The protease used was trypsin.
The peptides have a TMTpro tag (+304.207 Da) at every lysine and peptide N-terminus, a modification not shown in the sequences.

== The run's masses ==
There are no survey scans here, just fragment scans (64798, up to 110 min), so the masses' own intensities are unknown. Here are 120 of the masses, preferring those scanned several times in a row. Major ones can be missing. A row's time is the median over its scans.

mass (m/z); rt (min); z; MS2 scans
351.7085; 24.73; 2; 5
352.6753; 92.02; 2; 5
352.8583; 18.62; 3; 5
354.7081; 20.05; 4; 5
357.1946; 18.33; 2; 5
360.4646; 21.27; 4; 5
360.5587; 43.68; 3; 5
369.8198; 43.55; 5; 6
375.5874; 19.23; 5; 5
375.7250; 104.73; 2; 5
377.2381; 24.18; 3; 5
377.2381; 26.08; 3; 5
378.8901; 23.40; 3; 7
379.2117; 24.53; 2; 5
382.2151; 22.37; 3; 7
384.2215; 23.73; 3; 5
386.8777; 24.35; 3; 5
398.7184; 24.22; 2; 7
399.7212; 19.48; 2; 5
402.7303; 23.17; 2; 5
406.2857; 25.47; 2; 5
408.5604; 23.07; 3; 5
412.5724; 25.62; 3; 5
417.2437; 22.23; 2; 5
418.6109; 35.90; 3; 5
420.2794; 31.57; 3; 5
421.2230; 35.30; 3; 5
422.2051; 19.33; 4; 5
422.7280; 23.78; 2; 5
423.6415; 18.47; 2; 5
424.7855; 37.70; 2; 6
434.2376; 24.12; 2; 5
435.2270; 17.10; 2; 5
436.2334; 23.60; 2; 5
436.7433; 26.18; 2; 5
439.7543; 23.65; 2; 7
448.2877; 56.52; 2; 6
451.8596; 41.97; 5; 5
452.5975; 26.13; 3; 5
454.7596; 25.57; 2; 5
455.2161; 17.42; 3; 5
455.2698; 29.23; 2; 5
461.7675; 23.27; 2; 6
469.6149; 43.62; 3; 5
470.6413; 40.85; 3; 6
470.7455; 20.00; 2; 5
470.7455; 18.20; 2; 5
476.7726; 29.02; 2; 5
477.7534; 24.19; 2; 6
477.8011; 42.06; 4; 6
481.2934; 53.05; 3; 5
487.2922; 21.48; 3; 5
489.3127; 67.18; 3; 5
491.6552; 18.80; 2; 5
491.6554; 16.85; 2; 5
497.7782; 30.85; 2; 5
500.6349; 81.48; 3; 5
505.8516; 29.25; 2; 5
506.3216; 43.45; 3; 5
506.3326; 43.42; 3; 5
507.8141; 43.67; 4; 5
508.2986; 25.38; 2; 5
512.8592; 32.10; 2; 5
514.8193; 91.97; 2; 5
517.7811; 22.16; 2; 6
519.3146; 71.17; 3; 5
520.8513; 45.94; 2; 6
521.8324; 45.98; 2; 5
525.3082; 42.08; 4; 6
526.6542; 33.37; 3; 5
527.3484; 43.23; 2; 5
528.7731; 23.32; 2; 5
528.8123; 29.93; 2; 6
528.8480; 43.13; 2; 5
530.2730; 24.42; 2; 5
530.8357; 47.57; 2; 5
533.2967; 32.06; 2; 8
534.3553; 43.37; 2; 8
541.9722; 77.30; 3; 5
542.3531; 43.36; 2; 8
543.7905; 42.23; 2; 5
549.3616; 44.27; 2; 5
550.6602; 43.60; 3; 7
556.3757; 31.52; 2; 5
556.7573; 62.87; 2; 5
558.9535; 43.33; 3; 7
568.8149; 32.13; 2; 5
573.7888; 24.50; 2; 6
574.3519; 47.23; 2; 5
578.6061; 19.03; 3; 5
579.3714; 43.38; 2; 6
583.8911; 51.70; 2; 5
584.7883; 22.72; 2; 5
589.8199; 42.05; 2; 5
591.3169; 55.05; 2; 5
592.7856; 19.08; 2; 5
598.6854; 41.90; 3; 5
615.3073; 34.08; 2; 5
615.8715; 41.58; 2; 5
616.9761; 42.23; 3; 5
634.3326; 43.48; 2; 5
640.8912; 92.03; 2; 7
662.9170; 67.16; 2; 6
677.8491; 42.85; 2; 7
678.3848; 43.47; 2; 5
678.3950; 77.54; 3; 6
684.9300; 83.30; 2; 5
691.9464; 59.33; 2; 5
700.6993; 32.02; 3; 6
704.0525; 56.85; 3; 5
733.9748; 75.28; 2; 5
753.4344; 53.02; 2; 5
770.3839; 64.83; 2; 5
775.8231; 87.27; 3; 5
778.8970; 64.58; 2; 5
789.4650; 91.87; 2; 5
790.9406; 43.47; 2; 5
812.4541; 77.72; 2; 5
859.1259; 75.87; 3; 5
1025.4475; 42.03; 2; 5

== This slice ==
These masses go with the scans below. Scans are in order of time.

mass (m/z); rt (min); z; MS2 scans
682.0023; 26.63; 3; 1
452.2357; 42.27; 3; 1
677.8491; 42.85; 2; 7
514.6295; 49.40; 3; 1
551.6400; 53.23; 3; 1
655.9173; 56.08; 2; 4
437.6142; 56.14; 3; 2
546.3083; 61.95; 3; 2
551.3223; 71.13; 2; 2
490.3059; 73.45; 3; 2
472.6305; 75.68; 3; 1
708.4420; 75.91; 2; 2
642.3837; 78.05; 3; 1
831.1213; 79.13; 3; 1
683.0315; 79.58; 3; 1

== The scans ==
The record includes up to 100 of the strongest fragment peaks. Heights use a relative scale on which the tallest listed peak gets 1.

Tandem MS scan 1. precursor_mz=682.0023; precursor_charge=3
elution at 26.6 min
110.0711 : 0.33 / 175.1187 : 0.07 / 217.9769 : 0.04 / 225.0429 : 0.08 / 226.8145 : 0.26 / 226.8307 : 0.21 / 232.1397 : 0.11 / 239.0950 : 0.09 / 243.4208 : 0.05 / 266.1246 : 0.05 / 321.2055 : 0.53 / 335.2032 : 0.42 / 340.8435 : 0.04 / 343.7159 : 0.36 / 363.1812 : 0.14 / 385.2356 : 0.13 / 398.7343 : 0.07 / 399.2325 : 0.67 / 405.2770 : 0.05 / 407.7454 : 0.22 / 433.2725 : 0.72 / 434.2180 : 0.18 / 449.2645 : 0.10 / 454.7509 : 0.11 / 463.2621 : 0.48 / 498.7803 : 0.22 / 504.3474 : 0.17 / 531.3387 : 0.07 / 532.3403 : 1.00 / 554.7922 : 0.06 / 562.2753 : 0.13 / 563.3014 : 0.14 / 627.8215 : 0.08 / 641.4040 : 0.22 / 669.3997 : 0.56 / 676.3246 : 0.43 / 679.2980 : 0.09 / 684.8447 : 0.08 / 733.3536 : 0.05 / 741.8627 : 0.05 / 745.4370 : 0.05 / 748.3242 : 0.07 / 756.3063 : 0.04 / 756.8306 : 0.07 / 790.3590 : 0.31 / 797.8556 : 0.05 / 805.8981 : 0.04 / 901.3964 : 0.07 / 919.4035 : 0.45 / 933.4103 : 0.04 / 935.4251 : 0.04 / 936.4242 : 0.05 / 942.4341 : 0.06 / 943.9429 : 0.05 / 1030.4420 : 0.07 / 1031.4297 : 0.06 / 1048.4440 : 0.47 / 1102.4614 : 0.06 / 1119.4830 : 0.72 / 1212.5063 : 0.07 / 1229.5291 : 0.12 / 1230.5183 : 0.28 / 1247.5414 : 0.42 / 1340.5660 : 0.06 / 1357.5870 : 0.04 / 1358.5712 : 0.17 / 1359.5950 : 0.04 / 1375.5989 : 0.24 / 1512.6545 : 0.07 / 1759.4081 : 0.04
Labelled peaks: 175.1187 = y1 +R | 232.1397 = y2 +G | 363.1812 = y3 +M | 434.2180 = y4 +A | 562.2753 = y5 +Q | 676.3246 = y6 +N | 790.3590 = y7 +N | 919.4035 = y8 +E | 1048.4440 = y9 +E | 1119.4830 = y10 +A | 1247.5414 = y11 +Q | 1375.5989 = y12 +Q | 1512.6545 = y13 +H | 756.8306 = y13²⁺ | 433.2725 = b1 +Q | 532.3403 = b2 +V | 669.3997 = b3 +H | 335.2032 = b3²⁺ | 399.2325 = b4²⁺ +Q | 463.2621 = b5²⁺ +Q | 498.7803 = b6²⁺ +A | 563.3014 = b7²⁺ +E | 627.8215 = b8²⁺ +E | 684.8447 = b9²⁺ +N | 741.8627 = b10²⁺ +N | 805.8981 = b11²⁺ +Q | 901.3964 = y8-H2O | 1030.4420 = y9-H2O | 1102.4614 = y10-NH3 | 1229.5291 = y11-H2O | 1230.5183 = y11-NH3 | 1357.5870 = y12-H2O | 1358.5712 = y12-NH3 | 679.2980 = y12-H2O²⁺ | 748.3242 = y13-NH3²⁺ | 797.8556 = y14-NH3²⁺ | 454.7509 = b5-NH3²⁺ | 554.7922 = b7-NH3²⁺ | 733.3536 = b10-NH3²⁺ | 405.2770 = a1 | 504.3474 = a2 | 641.4040 = a3 | 266.1246 = int. HQ | 110.0711 = H immonium
Possible peptides: {"QVHQQAEENNQAMGR": 0.99}

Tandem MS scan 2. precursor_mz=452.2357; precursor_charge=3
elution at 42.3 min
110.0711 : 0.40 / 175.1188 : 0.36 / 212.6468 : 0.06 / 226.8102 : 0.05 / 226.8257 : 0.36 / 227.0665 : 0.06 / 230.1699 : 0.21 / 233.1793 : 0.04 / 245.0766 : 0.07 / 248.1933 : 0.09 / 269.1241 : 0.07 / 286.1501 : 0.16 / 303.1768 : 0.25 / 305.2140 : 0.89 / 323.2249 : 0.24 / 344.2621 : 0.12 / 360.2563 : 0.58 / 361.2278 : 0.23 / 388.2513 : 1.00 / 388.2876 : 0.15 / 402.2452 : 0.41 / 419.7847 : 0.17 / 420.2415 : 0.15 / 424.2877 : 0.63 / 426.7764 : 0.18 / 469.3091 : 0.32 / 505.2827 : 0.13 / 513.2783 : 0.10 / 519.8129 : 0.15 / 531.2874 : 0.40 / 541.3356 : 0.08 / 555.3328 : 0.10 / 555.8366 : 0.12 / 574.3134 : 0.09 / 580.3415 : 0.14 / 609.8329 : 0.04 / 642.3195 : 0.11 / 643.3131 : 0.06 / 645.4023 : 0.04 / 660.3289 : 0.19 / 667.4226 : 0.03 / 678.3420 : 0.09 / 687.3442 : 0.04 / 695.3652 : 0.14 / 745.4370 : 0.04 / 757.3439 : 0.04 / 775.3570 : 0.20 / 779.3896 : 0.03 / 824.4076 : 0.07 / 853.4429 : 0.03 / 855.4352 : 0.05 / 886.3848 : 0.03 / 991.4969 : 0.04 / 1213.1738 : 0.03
Labelled peaks: 175.1188 = y1 +R | 303.1768 = y2 +Q | 402.2452 = y3 +V | 531.2874 = y4 +E | 660.3289 = y5 +E | 775.3570 = y6 +D | 580.3415 = b2 +FQ | 695.3652 = b3 +D | 824.4076 = b4 +E | 286.1501 = y2-NH3 | 513.2783 = y4-H2O | 642.3195 = y5-H2O | 757.3439 = y6-H2O | 886.3848 = y7-NH3 | 678.3420 = b3-NH3 | 424.2877 = a1 | 305.2140 = intact tag
Possible peptides: {"FQDEEVQR": 0.99}

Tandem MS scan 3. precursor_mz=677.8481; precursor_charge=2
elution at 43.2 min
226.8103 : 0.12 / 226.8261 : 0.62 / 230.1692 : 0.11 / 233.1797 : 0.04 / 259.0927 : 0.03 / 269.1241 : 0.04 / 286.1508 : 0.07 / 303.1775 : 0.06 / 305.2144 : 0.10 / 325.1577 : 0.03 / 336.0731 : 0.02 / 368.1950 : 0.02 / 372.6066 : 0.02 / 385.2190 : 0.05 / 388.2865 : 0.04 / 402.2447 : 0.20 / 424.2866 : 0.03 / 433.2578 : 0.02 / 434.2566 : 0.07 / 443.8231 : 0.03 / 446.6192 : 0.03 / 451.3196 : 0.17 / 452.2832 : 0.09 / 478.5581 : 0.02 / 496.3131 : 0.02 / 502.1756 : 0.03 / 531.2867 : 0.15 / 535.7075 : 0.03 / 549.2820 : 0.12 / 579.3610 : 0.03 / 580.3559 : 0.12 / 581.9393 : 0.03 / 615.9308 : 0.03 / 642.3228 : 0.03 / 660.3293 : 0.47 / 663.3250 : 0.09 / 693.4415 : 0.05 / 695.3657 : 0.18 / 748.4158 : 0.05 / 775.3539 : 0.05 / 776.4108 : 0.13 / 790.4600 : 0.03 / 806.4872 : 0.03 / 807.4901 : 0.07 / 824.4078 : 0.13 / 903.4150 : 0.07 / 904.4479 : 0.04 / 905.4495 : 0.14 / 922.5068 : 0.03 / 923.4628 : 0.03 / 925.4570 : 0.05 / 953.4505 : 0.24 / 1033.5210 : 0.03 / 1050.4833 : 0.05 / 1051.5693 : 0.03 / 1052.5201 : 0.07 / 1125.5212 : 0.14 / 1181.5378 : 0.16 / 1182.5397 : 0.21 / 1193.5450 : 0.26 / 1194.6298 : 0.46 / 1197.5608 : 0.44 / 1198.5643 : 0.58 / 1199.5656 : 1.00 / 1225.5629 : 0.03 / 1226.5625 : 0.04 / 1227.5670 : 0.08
Same neutral mass as scan 2, in a different charge state. Shared peaks include scan 2's b3, b4, y2, y3, y4, y5 and y6.
Labelled peaks: 303.1775 = y2 +QR | 402.2447 = y3 +V | 531.2867 = y4 +E | 660.3293 = y5 +E | 775.3539 = y6 +D | 903.4150 = y7 +Q | 452.2832 = b1 +F | 695.3657 = b3 +QD | 824.4078 = b4 +E | 953.4505 = b5 +E | 1052.5201 = b6 +V | 286.1508 = y2-NH3 | 385.2190 = y3-NH3 | 642.3228 = y5-H2O | 424.2866 = a1 | 925.4570 = a5 | 502.1756 = int. QDEE | 305.2144 = intact tag
Possible peptides: {"FQDEEVQR": 0.99}

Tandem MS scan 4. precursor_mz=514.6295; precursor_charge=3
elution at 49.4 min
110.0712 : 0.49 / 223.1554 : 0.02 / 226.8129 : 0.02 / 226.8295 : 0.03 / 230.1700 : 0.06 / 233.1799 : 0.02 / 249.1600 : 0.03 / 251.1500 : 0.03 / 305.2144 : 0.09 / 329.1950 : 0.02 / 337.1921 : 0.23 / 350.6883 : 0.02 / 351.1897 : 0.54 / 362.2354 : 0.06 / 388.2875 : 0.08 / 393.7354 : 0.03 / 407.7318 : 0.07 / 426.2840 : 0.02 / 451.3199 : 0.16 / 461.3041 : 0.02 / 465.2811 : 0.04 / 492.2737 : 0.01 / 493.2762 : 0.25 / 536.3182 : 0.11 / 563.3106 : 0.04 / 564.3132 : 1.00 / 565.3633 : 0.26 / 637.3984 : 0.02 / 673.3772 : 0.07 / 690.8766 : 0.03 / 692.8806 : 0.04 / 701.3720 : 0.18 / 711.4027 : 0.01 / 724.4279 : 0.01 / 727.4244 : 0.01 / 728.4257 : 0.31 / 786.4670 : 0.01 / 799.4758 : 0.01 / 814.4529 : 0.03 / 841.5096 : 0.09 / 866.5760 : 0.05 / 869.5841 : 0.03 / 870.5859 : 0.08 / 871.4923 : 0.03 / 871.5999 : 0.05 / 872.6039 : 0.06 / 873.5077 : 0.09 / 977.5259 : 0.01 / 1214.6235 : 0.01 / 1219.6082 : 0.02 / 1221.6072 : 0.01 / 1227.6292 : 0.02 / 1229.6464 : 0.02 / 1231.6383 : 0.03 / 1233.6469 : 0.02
Labelled peaks: 451.3199 = y1 +K | 565.3633 = y2 +N | 728.4257 = y3 +Y | 841.5096 = y4 +L | 362.2354 = b1 +G | 493.2762 = b2 +M | 564.3132 = b3 +A | 701.3720 = b4 +H | 351.1897 = b4²⁺ | 814.4529 = b5 +L | 407.7318 = b5²⁺ | 977.5259 = b6 +Y | 711.4027 = y3-NH3 | 465.2811 = a2 | 536.3182 = a3 | 673.3772 = a4 | 223.1554 = int. HL-CO | 251.1500 = int. HL | 110.0712 = H immonium | 305.2144 = intact tag
Possible peptides: {"GMAHLYNK": 0.99}

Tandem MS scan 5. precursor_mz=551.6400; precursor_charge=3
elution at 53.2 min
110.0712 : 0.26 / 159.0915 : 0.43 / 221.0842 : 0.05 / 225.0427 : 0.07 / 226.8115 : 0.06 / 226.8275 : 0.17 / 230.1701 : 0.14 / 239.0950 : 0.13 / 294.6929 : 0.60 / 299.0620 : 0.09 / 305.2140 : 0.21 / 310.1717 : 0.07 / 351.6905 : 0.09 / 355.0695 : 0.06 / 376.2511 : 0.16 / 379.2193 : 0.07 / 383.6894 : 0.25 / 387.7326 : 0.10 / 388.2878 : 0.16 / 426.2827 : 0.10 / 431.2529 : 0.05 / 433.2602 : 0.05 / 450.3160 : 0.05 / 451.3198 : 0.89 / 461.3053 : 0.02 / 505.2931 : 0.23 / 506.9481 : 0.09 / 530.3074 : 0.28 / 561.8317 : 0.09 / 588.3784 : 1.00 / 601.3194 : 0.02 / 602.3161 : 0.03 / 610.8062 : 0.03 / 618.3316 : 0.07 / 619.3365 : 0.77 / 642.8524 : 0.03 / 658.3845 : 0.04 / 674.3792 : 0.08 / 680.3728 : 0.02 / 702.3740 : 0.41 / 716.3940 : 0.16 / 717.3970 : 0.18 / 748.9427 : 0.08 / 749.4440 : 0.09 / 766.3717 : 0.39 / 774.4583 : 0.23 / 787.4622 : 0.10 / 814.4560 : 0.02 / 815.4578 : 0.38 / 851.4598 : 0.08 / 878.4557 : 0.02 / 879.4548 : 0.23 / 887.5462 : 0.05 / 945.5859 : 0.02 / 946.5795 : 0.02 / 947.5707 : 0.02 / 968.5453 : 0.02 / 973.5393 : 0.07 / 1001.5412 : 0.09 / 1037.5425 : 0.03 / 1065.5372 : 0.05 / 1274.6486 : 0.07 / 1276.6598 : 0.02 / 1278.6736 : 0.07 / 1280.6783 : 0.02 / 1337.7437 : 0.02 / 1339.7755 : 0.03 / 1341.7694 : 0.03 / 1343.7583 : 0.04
Labelled peaks: 451.3198 = y1 +K | 588.3784 = y2 +H | 294.6929 = y2²⁺ | 774.4583 = y3 +W | 387.7326 = y3²⁺ | 887.5462 = y4 +L | 376.2511 = b1 +A | 505.2931 = b2 +E | 619.3365 = b3 +N | 766.3717 = b4 +M[+15.9949] | 879.4548 = b5 +L | 1065.5372 = b6 +W | 379.2193 = y3-NH3²⁺ | 602.3161 = b3-NH3 | 702.3740 = b4-CH4SO | 815.4578 = b5-CH4SO | 1001.5412 = b6-CH4SO | 851.4598 = a5 | 1037.5425 = a6 | 530.3074 = parent-CH4SO³⁺ | 110.0712 = H immonium | 159.0915 = W immonium | 305.2140 = intact tag
Possible peptides: {"AENM[+15.9949]LWHK": 0.99}

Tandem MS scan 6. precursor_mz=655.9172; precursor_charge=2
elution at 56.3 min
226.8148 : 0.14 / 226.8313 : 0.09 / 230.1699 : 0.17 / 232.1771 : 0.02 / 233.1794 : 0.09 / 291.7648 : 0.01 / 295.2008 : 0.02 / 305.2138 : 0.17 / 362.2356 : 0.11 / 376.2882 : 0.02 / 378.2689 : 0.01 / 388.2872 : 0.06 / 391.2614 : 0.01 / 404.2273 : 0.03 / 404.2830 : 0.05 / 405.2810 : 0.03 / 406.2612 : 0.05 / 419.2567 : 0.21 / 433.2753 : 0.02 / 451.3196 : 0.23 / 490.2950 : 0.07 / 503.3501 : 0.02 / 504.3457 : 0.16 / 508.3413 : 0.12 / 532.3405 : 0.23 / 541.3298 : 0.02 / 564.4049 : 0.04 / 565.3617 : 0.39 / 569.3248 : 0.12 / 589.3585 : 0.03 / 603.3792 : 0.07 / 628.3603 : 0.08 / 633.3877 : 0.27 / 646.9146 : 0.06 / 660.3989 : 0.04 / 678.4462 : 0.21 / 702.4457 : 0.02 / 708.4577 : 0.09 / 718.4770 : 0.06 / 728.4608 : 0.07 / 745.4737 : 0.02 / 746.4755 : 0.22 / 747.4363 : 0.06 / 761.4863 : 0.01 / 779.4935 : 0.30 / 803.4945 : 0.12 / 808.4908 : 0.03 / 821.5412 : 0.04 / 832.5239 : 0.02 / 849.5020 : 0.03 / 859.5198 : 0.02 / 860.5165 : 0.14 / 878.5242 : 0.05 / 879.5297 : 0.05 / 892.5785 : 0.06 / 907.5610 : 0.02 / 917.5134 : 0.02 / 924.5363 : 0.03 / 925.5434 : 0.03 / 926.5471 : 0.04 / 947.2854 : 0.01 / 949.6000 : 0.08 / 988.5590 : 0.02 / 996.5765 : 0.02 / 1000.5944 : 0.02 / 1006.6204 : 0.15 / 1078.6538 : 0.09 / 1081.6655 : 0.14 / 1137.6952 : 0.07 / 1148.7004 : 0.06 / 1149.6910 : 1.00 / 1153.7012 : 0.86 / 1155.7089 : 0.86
Labelled peaks: 451.3196 = y1 +K | 508.3413 = y2 +G | 565.3617 = y3 +G | 678.4462 = y4 +L | 779.4935 = y5 +T | 892.5785 = y6 +I | 949.6000 = y7 +G | 362.2356 = b1 +G | 419.2567 = b2 +G | 532.3405 = b3 +I | 633.3877 = b4 +T | 746.4755 = b5 +L | 803.4945 = b6 +G | 860.5165 = b7 +G | 761.4863 = y5-H2O | 728.4608 = b5-H2O | 391.2614 = a2 | 504.3457 = a3 | 718.4770 = a5 | 832.5239 = a7 | 646.9146 = parent-H2O²⁺ | 305.2138 = intact tag
Possible peptides: {"GGITLGGK": 0.99}

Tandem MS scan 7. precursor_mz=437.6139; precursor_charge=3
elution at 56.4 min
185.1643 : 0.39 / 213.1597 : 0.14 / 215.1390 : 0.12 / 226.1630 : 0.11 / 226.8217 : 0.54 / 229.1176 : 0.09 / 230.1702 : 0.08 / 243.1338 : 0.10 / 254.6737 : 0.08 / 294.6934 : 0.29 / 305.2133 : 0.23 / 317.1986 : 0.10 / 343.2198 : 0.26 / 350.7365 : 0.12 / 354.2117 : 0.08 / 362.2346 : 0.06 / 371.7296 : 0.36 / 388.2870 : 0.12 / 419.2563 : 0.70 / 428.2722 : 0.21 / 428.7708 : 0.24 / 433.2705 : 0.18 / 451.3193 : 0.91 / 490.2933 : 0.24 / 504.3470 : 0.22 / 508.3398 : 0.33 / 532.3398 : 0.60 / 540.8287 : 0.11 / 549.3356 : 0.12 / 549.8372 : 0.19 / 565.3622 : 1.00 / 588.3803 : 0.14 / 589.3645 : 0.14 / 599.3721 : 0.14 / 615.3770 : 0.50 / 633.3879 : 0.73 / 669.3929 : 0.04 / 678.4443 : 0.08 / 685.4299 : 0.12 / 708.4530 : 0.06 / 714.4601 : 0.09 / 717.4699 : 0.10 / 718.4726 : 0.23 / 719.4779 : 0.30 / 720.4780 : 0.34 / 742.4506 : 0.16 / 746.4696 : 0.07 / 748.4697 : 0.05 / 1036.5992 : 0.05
The same neutral mass as scan 6, at another charge and at about the same time. Shared peaks include scan 6's b2, b3, b4, b5, y1, y2, y3 and y4.
Labelled peaks: 451.3193 = y1 +K | 226.1630 = y1²⁺ | 508.3398 = y2 +G | 254.6737 = y2²⁺ | 565.3622 = y3 +G | 678.4443 = y4 +L | 362.2346 = b1 +G | 419.2563 = b2 +G | 532.3398 = b3 +I | 633.3879 = b4 +T | 746.4696 = b5 +L | 615.3770 = b4-H2O | 504.3470 = a3 | 718.4726 = a5 | 215.1390 = int. IT | 305.2133 = intact tag
Possible peptides: {"GGITLGGK": 0.99}

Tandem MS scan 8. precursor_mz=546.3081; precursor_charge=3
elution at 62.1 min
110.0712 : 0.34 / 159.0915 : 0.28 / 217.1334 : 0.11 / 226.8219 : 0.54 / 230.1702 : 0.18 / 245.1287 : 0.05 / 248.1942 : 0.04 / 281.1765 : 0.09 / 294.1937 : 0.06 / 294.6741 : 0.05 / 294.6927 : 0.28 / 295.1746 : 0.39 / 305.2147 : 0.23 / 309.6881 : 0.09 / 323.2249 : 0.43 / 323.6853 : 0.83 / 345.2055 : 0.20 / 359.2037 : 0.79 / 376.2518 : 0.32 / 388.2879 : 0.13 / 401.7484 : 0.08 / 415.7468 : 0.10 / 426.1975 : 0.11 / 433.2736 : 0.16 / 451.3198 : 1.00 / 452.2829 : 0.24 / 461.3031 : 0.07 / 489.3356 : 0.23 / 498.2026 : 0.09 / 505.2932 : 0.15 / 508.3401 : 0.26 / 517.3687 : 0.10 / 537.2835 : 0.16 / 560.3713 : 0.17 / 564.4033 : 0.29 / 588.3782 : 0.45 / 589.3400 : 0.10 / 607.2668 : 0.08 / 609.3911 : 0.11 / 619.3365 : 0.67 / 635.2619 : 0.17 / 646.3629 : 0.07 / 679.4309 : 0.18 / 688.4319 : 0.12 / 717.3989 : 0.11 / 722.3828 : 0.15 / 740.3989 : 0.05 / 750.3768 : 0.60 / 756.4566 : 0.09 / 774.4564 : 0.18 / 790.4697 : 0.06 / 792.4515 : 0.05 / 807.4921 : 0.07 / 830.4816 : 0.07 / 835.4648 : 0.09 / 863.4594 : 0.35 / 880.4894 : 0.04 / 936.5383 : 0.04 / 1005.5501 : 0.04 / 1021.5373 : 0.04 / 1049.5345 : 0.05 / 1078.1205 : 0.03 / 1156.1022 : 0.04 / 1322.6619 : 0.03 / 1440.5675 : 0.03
Relative to scan 5, the neutral mass is about 16.00 Da lighter. Recurring here: that scan's b1, b2, b3, y1, y2, y2²⁺ and y3. Moved by the same mass: scan 5's b4 to 750.3768, b5 to 863.4594, b6 to 1049.5345.
Labelled peaks: 451.3198 = y1 +K | 588.3782 = y2 +H | 294.6927 = y2²⁺ | 774.4564 = y3 +W | 376.2518 = b1 +A | 505.2932 = b2 +E | 619.3365 = b3 +N | 750.3768 = b4 +M | 863.4594 = b5 +L | 1049.5345 = b6 +W | 722.3828 = a4 | 835.4648 = a5 | 110.0712 = H immonium | 159.0915 = W immonium | 305.2147 = intact tag
Possible peptides: {"AENMLWHK": 0.99}

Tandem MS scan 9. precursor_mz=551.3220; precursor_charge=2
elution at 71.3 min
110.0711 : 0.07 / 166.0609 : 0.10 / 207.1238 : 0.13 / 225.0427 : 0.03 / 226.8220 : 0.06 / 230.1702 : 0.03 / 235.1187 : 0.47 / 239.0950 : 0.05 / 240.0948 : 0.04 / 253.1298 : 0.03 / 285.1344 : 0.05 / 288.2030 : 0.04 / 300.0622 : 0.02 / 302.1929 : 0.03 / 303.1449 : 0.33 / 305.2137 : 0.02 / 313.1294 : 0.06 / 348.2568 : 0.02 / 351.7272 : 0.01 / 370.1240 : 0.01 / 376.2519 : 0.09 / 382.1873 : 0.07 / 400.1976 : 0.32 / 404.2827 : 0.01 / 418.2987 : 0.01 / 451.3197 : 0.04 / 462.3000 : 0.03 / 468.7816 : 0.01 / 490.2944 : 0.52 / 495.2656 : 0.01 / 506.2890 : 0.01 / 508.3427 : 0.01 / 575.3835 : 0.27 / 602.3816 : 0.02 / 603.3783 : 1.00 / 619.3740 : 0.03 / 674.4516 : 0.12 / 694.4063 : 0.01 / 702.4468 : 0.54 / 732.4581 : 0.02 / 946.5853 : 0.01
Labelled peaks: 303.1449 = y2 +HF | 400.1976 = y3 +P | 376.2519 = b1 +A | 490.2944 = b2 +N | 603.3783 = b3 +L | 702.4468 = b4 +V | 468.7816 = b6²⁺ +PH | 285.1344 = y2-H2O | 382.1873 = y3-H2O | 348.2568 = a1 | 462.3000 = a2 | 575.3835 = a3 | 674.4516 = a4 | 207.1238 = int. PH-CO | 235.1187 = int. PH | 110.0711 = H immonium | 305.2137 = intact tag
Possible peptides: {"ANLVPHF": 0.99}

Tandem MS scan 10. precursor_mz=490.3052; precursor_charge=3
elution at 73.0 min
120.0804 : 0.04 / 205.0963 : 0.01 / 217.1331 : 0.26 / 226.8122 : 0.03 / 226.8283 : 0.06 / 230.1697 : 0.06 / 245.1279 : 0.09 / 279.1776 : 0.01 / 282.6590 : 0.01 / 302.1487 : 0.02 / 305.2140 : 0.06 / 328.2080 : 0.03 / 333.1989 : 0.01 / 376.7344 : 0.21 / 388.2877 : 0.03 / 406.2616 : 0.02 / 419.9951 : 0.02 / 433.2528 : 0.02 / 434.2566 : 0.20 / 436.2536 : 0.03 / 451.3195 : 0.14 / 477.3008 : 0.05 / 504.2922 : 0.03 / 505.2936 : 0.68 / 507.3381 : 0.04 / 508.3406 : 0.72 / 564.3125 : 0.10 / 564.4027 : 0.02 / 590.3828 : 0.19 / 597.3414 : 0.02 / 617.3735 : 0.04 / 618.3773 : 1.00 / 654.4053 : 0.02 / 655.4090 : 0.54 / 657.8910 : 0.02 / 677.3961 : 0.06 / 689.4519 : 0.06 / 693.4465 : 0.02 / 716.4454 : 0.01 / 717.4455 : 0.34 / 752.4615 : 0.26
Labelled peaks: 451.3195 = y1 +K | 508.3406 = y2 +G | 655.4090 = y3 +F | 328.2080 = y3²⁺ | 752.4615 = y4 +P | 376.7344 = y4²⁺ | 434.2566 = b1 +E | 505.2936 = b2 +A | 618.3773 = b3 +L | 717.4455 = b4 +V | 406.2616 = a1 | 477.3008 = a2 | 590.3828 = a3 | 689.4519 = a4 | 205.0963 = int. FG | 217.1331 = int. PF-CO | 245.1279 = int. PF | 302.1487 = int. PFG | 120.0804 = F immonium | 305.2140 = intact tag
Possible peptides: {"EALVPFGK": 0.99}

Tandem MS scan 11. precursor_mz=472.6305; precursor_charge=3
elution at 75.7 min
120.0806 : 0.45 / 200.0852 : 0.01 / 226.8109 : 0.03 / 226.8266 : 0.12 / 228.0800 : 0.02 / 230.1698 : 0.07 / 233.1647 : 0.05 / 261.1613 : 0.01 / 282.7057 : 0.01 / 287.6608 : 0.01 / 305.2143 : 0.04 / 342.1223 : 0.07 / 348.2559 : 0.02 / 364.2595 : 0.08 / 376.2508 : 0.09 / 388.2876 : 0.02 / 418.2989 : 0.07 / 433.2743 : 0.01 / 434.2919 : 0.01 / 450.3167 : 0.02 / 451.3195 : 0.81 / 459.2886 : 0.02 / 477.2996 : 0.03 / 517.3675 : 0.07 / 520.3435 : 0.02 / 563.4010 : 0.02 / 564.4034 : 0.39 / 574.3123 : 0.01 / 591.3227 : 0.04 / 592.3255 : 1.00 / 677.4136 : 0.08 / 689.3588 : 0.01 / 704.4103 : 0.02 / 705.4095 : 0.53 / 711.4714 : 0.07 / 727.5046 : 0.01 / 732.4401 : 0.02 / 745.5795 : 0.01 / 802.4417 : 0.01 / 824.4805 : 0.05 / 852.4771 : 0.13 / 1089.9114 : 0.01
Labelled peaks: 451.3195 = y1 +K | 564.4034 = y2 +L | 282.7057 = y2²⁺ | 711.4714 = y3 +F | 376.2508 = b1 +A | 477.2996 = b2 +T | 592.3255 = b3 +D | 705.4095 = b4 +L | 852.4771 = b5 +F | 434.2919 = y1-NH3 | 459.2886 = b2-H2O | 574.3123 = b3-H2O | 348.2559 = a1 | 677.4136 = a4 | 824.4805 = a5 | 233.1647 = int. LF-CO | 261.1613 = int. LF | 120.0806 = F immonium | 305.2143 = intact tag
Possible peptides: {"ATDLFLK": 0.98}

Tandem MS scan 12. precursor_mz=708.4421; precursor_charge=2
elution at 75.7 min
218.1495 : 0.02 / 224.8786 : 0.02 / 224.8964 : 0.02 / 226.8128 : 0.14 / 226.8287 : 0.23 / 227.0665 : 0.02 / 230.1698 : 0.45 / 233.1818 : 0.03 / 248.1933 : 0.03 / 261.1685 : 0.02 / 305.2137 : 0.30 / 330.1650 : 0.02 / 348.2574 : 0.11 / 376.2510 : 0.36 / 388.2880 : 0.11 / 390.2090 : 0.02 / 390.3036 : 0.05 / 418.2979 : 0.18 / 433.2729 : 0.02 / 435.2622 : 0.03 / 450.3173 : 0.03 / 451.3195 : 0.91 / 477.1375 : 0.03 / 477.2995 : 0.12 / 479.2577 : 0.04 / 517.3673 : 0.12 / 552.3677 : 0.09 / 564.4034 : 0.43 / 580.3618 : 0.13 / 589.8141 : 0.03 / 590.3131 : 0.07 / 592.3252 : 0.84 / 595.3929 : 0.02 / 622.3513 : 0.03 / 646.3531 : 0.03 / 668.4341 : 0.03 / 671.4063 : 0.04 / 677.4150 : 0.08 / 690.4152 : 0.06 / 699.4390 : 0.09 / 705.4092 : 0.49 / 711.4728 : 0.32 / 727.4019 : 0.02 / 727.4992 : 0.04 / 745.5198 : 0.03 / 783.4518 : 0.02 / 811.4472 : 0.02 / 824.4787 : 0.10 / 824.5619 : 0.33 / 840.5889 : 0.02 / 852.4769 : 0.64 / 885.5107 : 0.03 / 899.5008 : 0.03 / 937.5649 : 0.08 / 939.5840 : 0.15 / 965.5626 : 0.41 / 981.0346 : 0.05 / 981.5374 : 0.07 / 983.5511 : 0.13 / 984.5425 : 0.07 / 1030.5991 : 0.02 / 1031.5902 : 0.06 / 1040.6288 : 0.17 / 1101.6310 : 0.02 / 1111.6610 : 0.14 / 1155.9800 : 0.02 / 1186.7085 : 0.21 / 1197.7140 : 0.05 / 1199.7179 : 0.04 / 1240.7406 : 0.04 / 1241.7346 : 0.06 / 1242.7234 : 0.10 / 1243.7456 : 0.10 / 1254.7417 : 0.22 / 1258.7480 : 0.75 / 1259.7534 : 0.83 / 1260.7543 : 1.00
The same neutral mass as scan 11, in a different charge state and at about the same time. Recurring here: scan 11's b1, b2, b3, b4, b5, y1, y2 and y3.
Labelled peaks: 451.3195 = y1 +K | 564.4034 = y2 +L | 711.4728 = y3 +F | 824.5619 = y4 +L | 939.5840 = y5 +D | 1040.6288 = y6 +T | 376.2510 = b1 +A | 477.2995 = b2 +T | 592.3252 = b3 +D | 705.4092 = b4 +L | 852.4769 = b5 +F | 965.5626 = b6 +L | 348.2574 = a1 | 677.4150 = a4 | 824.4787 = a5 | 937.5649 = a6 | 699.4390 = parent-H2O²⁺ | 330.1650 = int. TDL | 305.2137 = intact tag
Possible peptides: {"ATDLFLK": 0.99}

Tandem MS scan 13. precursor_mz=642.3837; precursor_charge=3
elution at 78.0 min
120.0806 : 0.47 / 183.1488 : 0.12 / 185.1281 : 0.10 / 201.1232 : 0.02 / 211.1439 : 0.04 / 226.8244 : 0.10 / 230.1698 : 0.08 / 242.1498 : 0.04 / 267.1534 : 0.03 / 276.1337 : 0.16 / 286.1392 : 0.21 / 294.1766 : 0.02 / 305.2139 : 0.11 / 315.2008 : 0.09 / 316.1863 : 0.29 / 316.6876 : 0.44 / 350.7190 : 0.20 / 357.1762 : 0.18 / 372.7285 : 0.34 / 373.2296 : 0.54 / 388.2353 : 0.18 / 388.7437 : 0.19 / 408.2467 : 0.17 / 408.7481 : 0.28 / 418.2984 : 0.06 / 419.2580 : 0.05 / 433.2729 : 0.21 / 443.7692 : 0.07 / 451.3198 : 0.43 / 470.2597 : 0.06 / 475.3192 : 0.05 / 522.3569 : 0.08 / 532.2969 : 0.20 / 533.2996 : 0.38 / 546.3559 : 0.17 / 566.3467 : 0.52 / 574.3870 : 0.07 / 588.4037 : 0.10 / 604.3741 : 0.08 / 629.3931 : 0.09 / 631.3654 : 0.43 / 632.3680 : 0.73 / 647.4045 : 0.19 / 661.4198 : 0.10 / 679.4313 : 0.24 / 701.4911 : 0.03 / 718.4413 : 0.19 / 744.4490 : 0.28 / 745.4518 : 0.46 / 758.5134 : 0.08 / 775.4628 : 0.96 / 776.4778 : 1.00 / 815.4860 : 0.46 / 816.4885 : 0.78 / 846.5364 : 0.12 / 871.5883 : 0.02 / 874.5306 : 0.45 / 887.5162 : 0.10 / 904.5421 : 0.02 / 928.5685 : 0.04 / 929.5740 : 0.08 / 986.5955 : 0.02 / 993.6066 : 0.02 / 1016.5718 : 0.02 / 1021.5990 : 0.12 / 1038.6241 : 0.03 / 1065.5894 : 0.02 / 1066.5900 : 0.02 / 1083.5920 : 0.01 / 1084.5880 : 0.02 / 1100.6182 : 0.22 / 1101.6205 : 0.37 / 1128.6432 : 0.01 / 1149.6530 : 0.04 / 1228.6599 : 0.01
Labelled peaks: 451.3198 = y1 +K | 566.3467 = y2 +D | 679.4313 = y3 +L | 776.4778 = y4 +P | 388.7437 = y4²⁺ | 904.5421 = y5 +Q | 433.2729 = b1 +Q | 546.3559 = b2 +L | 647.4045 = b3 +T | 718.4413 = b4 +A | 775.4628 = b5 +G | 874.5306 = b6 +V | 1021.5990 = b7 +F | 1149.6530 = b8 +Q | 661.4198 = y3-H2O | 887.5162 = y5-NH3 | 443.7692 = y5-H2O²⁺ | 629.3931 = b3-H2O | 846.5364 = a6 | 993.6066 = a7 | 183.1488 = int. PL-CO | 211.1439 = int. PL | 276.1337 = int. FQ | 120.0806 = F immonium | 305.2139 = intact tag
Possible peptides: {"QLTAGVFQPLDK": 0.99}
Apparently also in the isolation window: IAVIGLTTDDTAK (3+, m/z 642.72): 522.3569 = y2 | 588.4037 = b3 | 701.4911 = b4 | 758.5134 = b5 | 871.5883 = b6

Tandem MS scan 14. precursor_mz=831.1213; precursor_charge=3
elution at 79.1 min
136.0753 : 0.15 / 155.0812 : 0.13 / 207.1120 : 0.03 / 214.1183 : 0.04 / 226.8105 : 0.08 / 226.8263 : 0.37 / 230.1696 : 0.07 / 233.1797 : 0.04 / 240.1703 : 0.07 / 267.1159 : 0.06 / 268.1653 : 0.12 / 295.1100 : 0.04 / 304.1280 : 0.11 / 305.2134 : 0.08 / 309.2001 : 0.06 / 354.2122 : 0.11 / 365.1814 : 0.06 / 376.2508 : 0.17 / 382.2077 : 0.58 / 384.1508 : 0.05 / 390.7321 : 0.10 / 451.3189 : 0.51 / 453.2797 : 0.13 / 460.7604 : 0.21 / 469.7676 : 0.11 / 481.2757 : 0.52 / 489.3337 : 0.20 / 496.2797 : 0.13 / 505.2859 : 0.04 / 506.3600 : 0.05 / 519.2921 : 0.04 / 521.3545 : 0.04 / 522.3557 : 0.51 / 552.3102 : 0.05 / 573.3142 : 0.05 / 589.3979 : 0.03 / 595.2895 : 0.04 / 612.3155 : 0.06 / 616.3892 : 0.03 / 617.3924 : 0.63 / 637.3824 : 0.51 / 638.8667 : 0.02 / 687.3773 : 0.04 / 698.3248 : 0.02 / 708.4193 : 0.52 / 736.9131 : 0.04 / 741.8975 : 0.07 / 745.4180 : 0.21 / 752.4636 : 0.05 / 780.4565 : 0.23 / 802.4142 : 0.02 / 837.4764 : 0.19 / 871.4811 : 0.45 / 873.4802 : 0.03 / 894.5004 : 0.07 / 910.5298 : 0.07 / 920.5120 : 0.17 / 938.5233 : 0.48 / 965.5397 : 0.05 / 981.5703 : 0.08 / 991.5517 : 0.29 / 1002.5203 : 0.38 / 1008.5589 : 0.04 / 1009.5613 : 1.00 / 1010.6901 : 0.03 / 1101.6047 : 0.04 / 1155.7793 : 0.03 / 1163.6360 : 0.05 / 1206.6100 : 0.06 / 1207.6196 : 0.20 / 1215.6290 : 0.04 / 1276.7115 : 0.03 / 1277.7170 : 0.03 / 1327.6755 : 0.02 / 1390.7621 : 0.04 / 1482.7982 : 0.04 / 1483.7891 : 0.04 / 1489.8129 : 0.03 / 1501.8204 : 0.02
Labelled peaks: 451.3189 = y1 +K | 522.3557 = y2 +A | 637.3824 = y3 +D | 708.4193 = y4 +A | 871.4811 = y5 +Y | 1002.5203 = y6 +M | 1215.6290 = y8 +NV | 1482.7982 = y11 +PGL | 741.8975 = y11²⁺ | 376.2508 = b1 +A | 489.3337 = b2 +L | 617.3924 = b3 +Q | 780.4565 = b4 +Y | 837.4764 = b5 +G | 938.5233 = b6 +T | 1009.5613 = b7 +A | 1163.6360 = b9 +PG | 1276.7115 = b10 +L | 1390.7621 = b11 +N | 920.5120 = b6-H2O | 991.5517 = b7-H2O | 589.3979 = a3 | 752.4636 = a4 | 910.5298 = a6 | 981.5703 = a7 | 155.0812 = int. PG | 214.1183 = int. NV | 267.1159 = int. MY-CO | 268.1653 = int. PGL | 295.1100 = int. MY | 382.2077 = int. PGLN | 481.2757 = int. PGLNV | 612.3155 = int. PGLNVM | 136.0753 = Y immonium | 305.2134 = intact tag | 1277.7170 = b10 M+1 | 1483.7891 = y11 M+1
Possible peptides: {"ALQYGTAPGLNVMYADAK": 0.99}

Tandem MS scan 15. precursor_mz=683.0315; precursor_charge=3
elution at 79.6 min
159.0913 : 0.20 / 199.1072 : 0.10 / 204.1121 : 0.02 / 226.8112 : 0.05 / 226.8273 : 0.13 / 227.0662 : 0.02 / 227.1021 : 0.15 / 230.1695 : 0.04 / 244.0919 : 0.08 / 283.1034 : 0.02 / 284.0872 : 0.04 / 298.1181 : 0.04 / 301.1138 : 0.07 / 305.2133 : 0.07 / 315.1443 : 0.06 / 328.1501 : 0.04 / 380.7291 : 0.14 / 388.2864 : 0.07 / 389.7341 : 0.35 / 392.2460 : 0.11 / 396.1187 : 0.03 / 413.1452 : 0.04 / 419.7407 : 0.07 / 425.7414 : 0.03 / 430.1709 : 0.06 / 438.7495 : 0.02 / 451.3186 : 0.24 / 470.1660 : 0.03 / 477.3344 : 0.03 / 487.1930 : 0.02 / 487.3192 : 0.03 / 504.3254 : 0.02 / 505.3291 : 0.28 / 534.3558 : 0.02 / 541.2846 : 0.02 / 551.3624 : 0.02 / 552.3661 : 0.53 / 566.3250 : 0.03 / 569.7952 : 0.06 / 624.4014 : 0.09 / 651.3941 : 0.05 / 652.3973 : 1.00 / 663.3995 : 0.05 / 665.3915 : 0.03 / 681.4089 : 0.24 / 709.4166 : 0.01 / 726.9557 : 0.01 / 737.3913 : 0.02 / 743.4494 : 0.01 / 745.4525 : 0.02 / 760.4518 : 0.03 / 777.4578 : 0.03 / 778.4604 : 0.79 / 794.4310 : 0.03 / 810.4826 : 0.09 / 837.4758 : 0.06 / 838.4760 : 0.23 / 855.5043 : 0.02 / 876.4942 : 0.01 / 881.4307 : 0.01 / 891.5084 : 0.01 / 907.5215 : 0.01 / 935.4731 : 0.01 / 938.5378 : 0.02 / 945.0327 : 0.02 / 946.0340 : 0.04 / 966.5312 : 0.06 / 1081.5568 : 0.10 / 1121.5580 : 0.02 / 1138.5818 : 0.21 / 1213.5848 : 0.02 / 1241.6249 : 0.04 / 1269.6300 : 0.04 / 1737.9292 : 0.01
Labelled peaks: 451.3186 = y1 +K | 552.3661 = y2 +T | 681.4089 = y3 +E | 778.4604 = y4 +P | 389.7341 = y4²⁺ | 392.2460 = b1 +S | 505.3291 = b2 +L | 652.3973 = b3 +F | 838.4760 = b4 +W | 966.5312 = b5 +Q | 1081.5568 = b6 +D | 1138.5818 = b7 +G | 1269.6300 = b8 +M | 534.3558 = y2-H2O | 663.3995 = y3-H2O | 760.4518 = y4-H2O | 380.7291 = y4-H2O²⁺ | 487.3192 = b2-H2O | 1121.5580 = b7-NH3 | 477.3344 = a2 | 624.4014 = a3 | 810.4826 = a4 | 938.5378 = a5 | 1241.6249 = a8 | 199.1072 = int. PE-CO | 227.1021 = int. PE | 244.0919 = int. QD | 301.1138 = int. QDG | 315.1443 = int. WQ | 328.1501 = int. PET | 430.1709 = int. WQD | 487.1930 = int. WQDG | 159.0913 = W immonium | 305.2133 = intact tag
Possible peptides: {"SLFWQDGMPETK": 0.99}
Apparently also in the isolation window: GFGVELLKPYDTPM[+15.9949]GEPVR (4+, m/z 683.13): 566.3250 = b3 | 665.3915 = b4 | 794.4310 = b5 | 907.5215 = b6

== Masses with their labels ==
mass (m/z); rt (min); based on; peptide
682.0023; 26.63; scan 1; QVHQQAEENNQAMGR
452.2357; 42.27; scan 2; FQDEEVQR
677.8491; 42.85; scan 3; FQDEEVQR
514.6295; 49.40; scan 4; GMAHLYNK
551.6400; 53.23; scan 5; AENM[+15.9949]LWHK
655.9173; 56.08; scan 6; GGITLGGK
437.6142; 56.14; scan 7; GGITLGGK
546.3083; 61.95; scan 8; AENMLWHK
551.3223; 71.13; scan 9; ANLVPHF
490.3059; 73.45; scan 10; EALVPFGK
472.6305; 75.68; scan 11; ATDLFLK
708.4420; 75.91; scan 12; ATDLFLK
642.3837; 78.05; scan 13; QLTAGVFQPLDK
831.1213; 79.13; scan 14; ALQYGTAPGLNVMYADAK
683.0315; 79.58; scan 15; SLFWQDGMPETK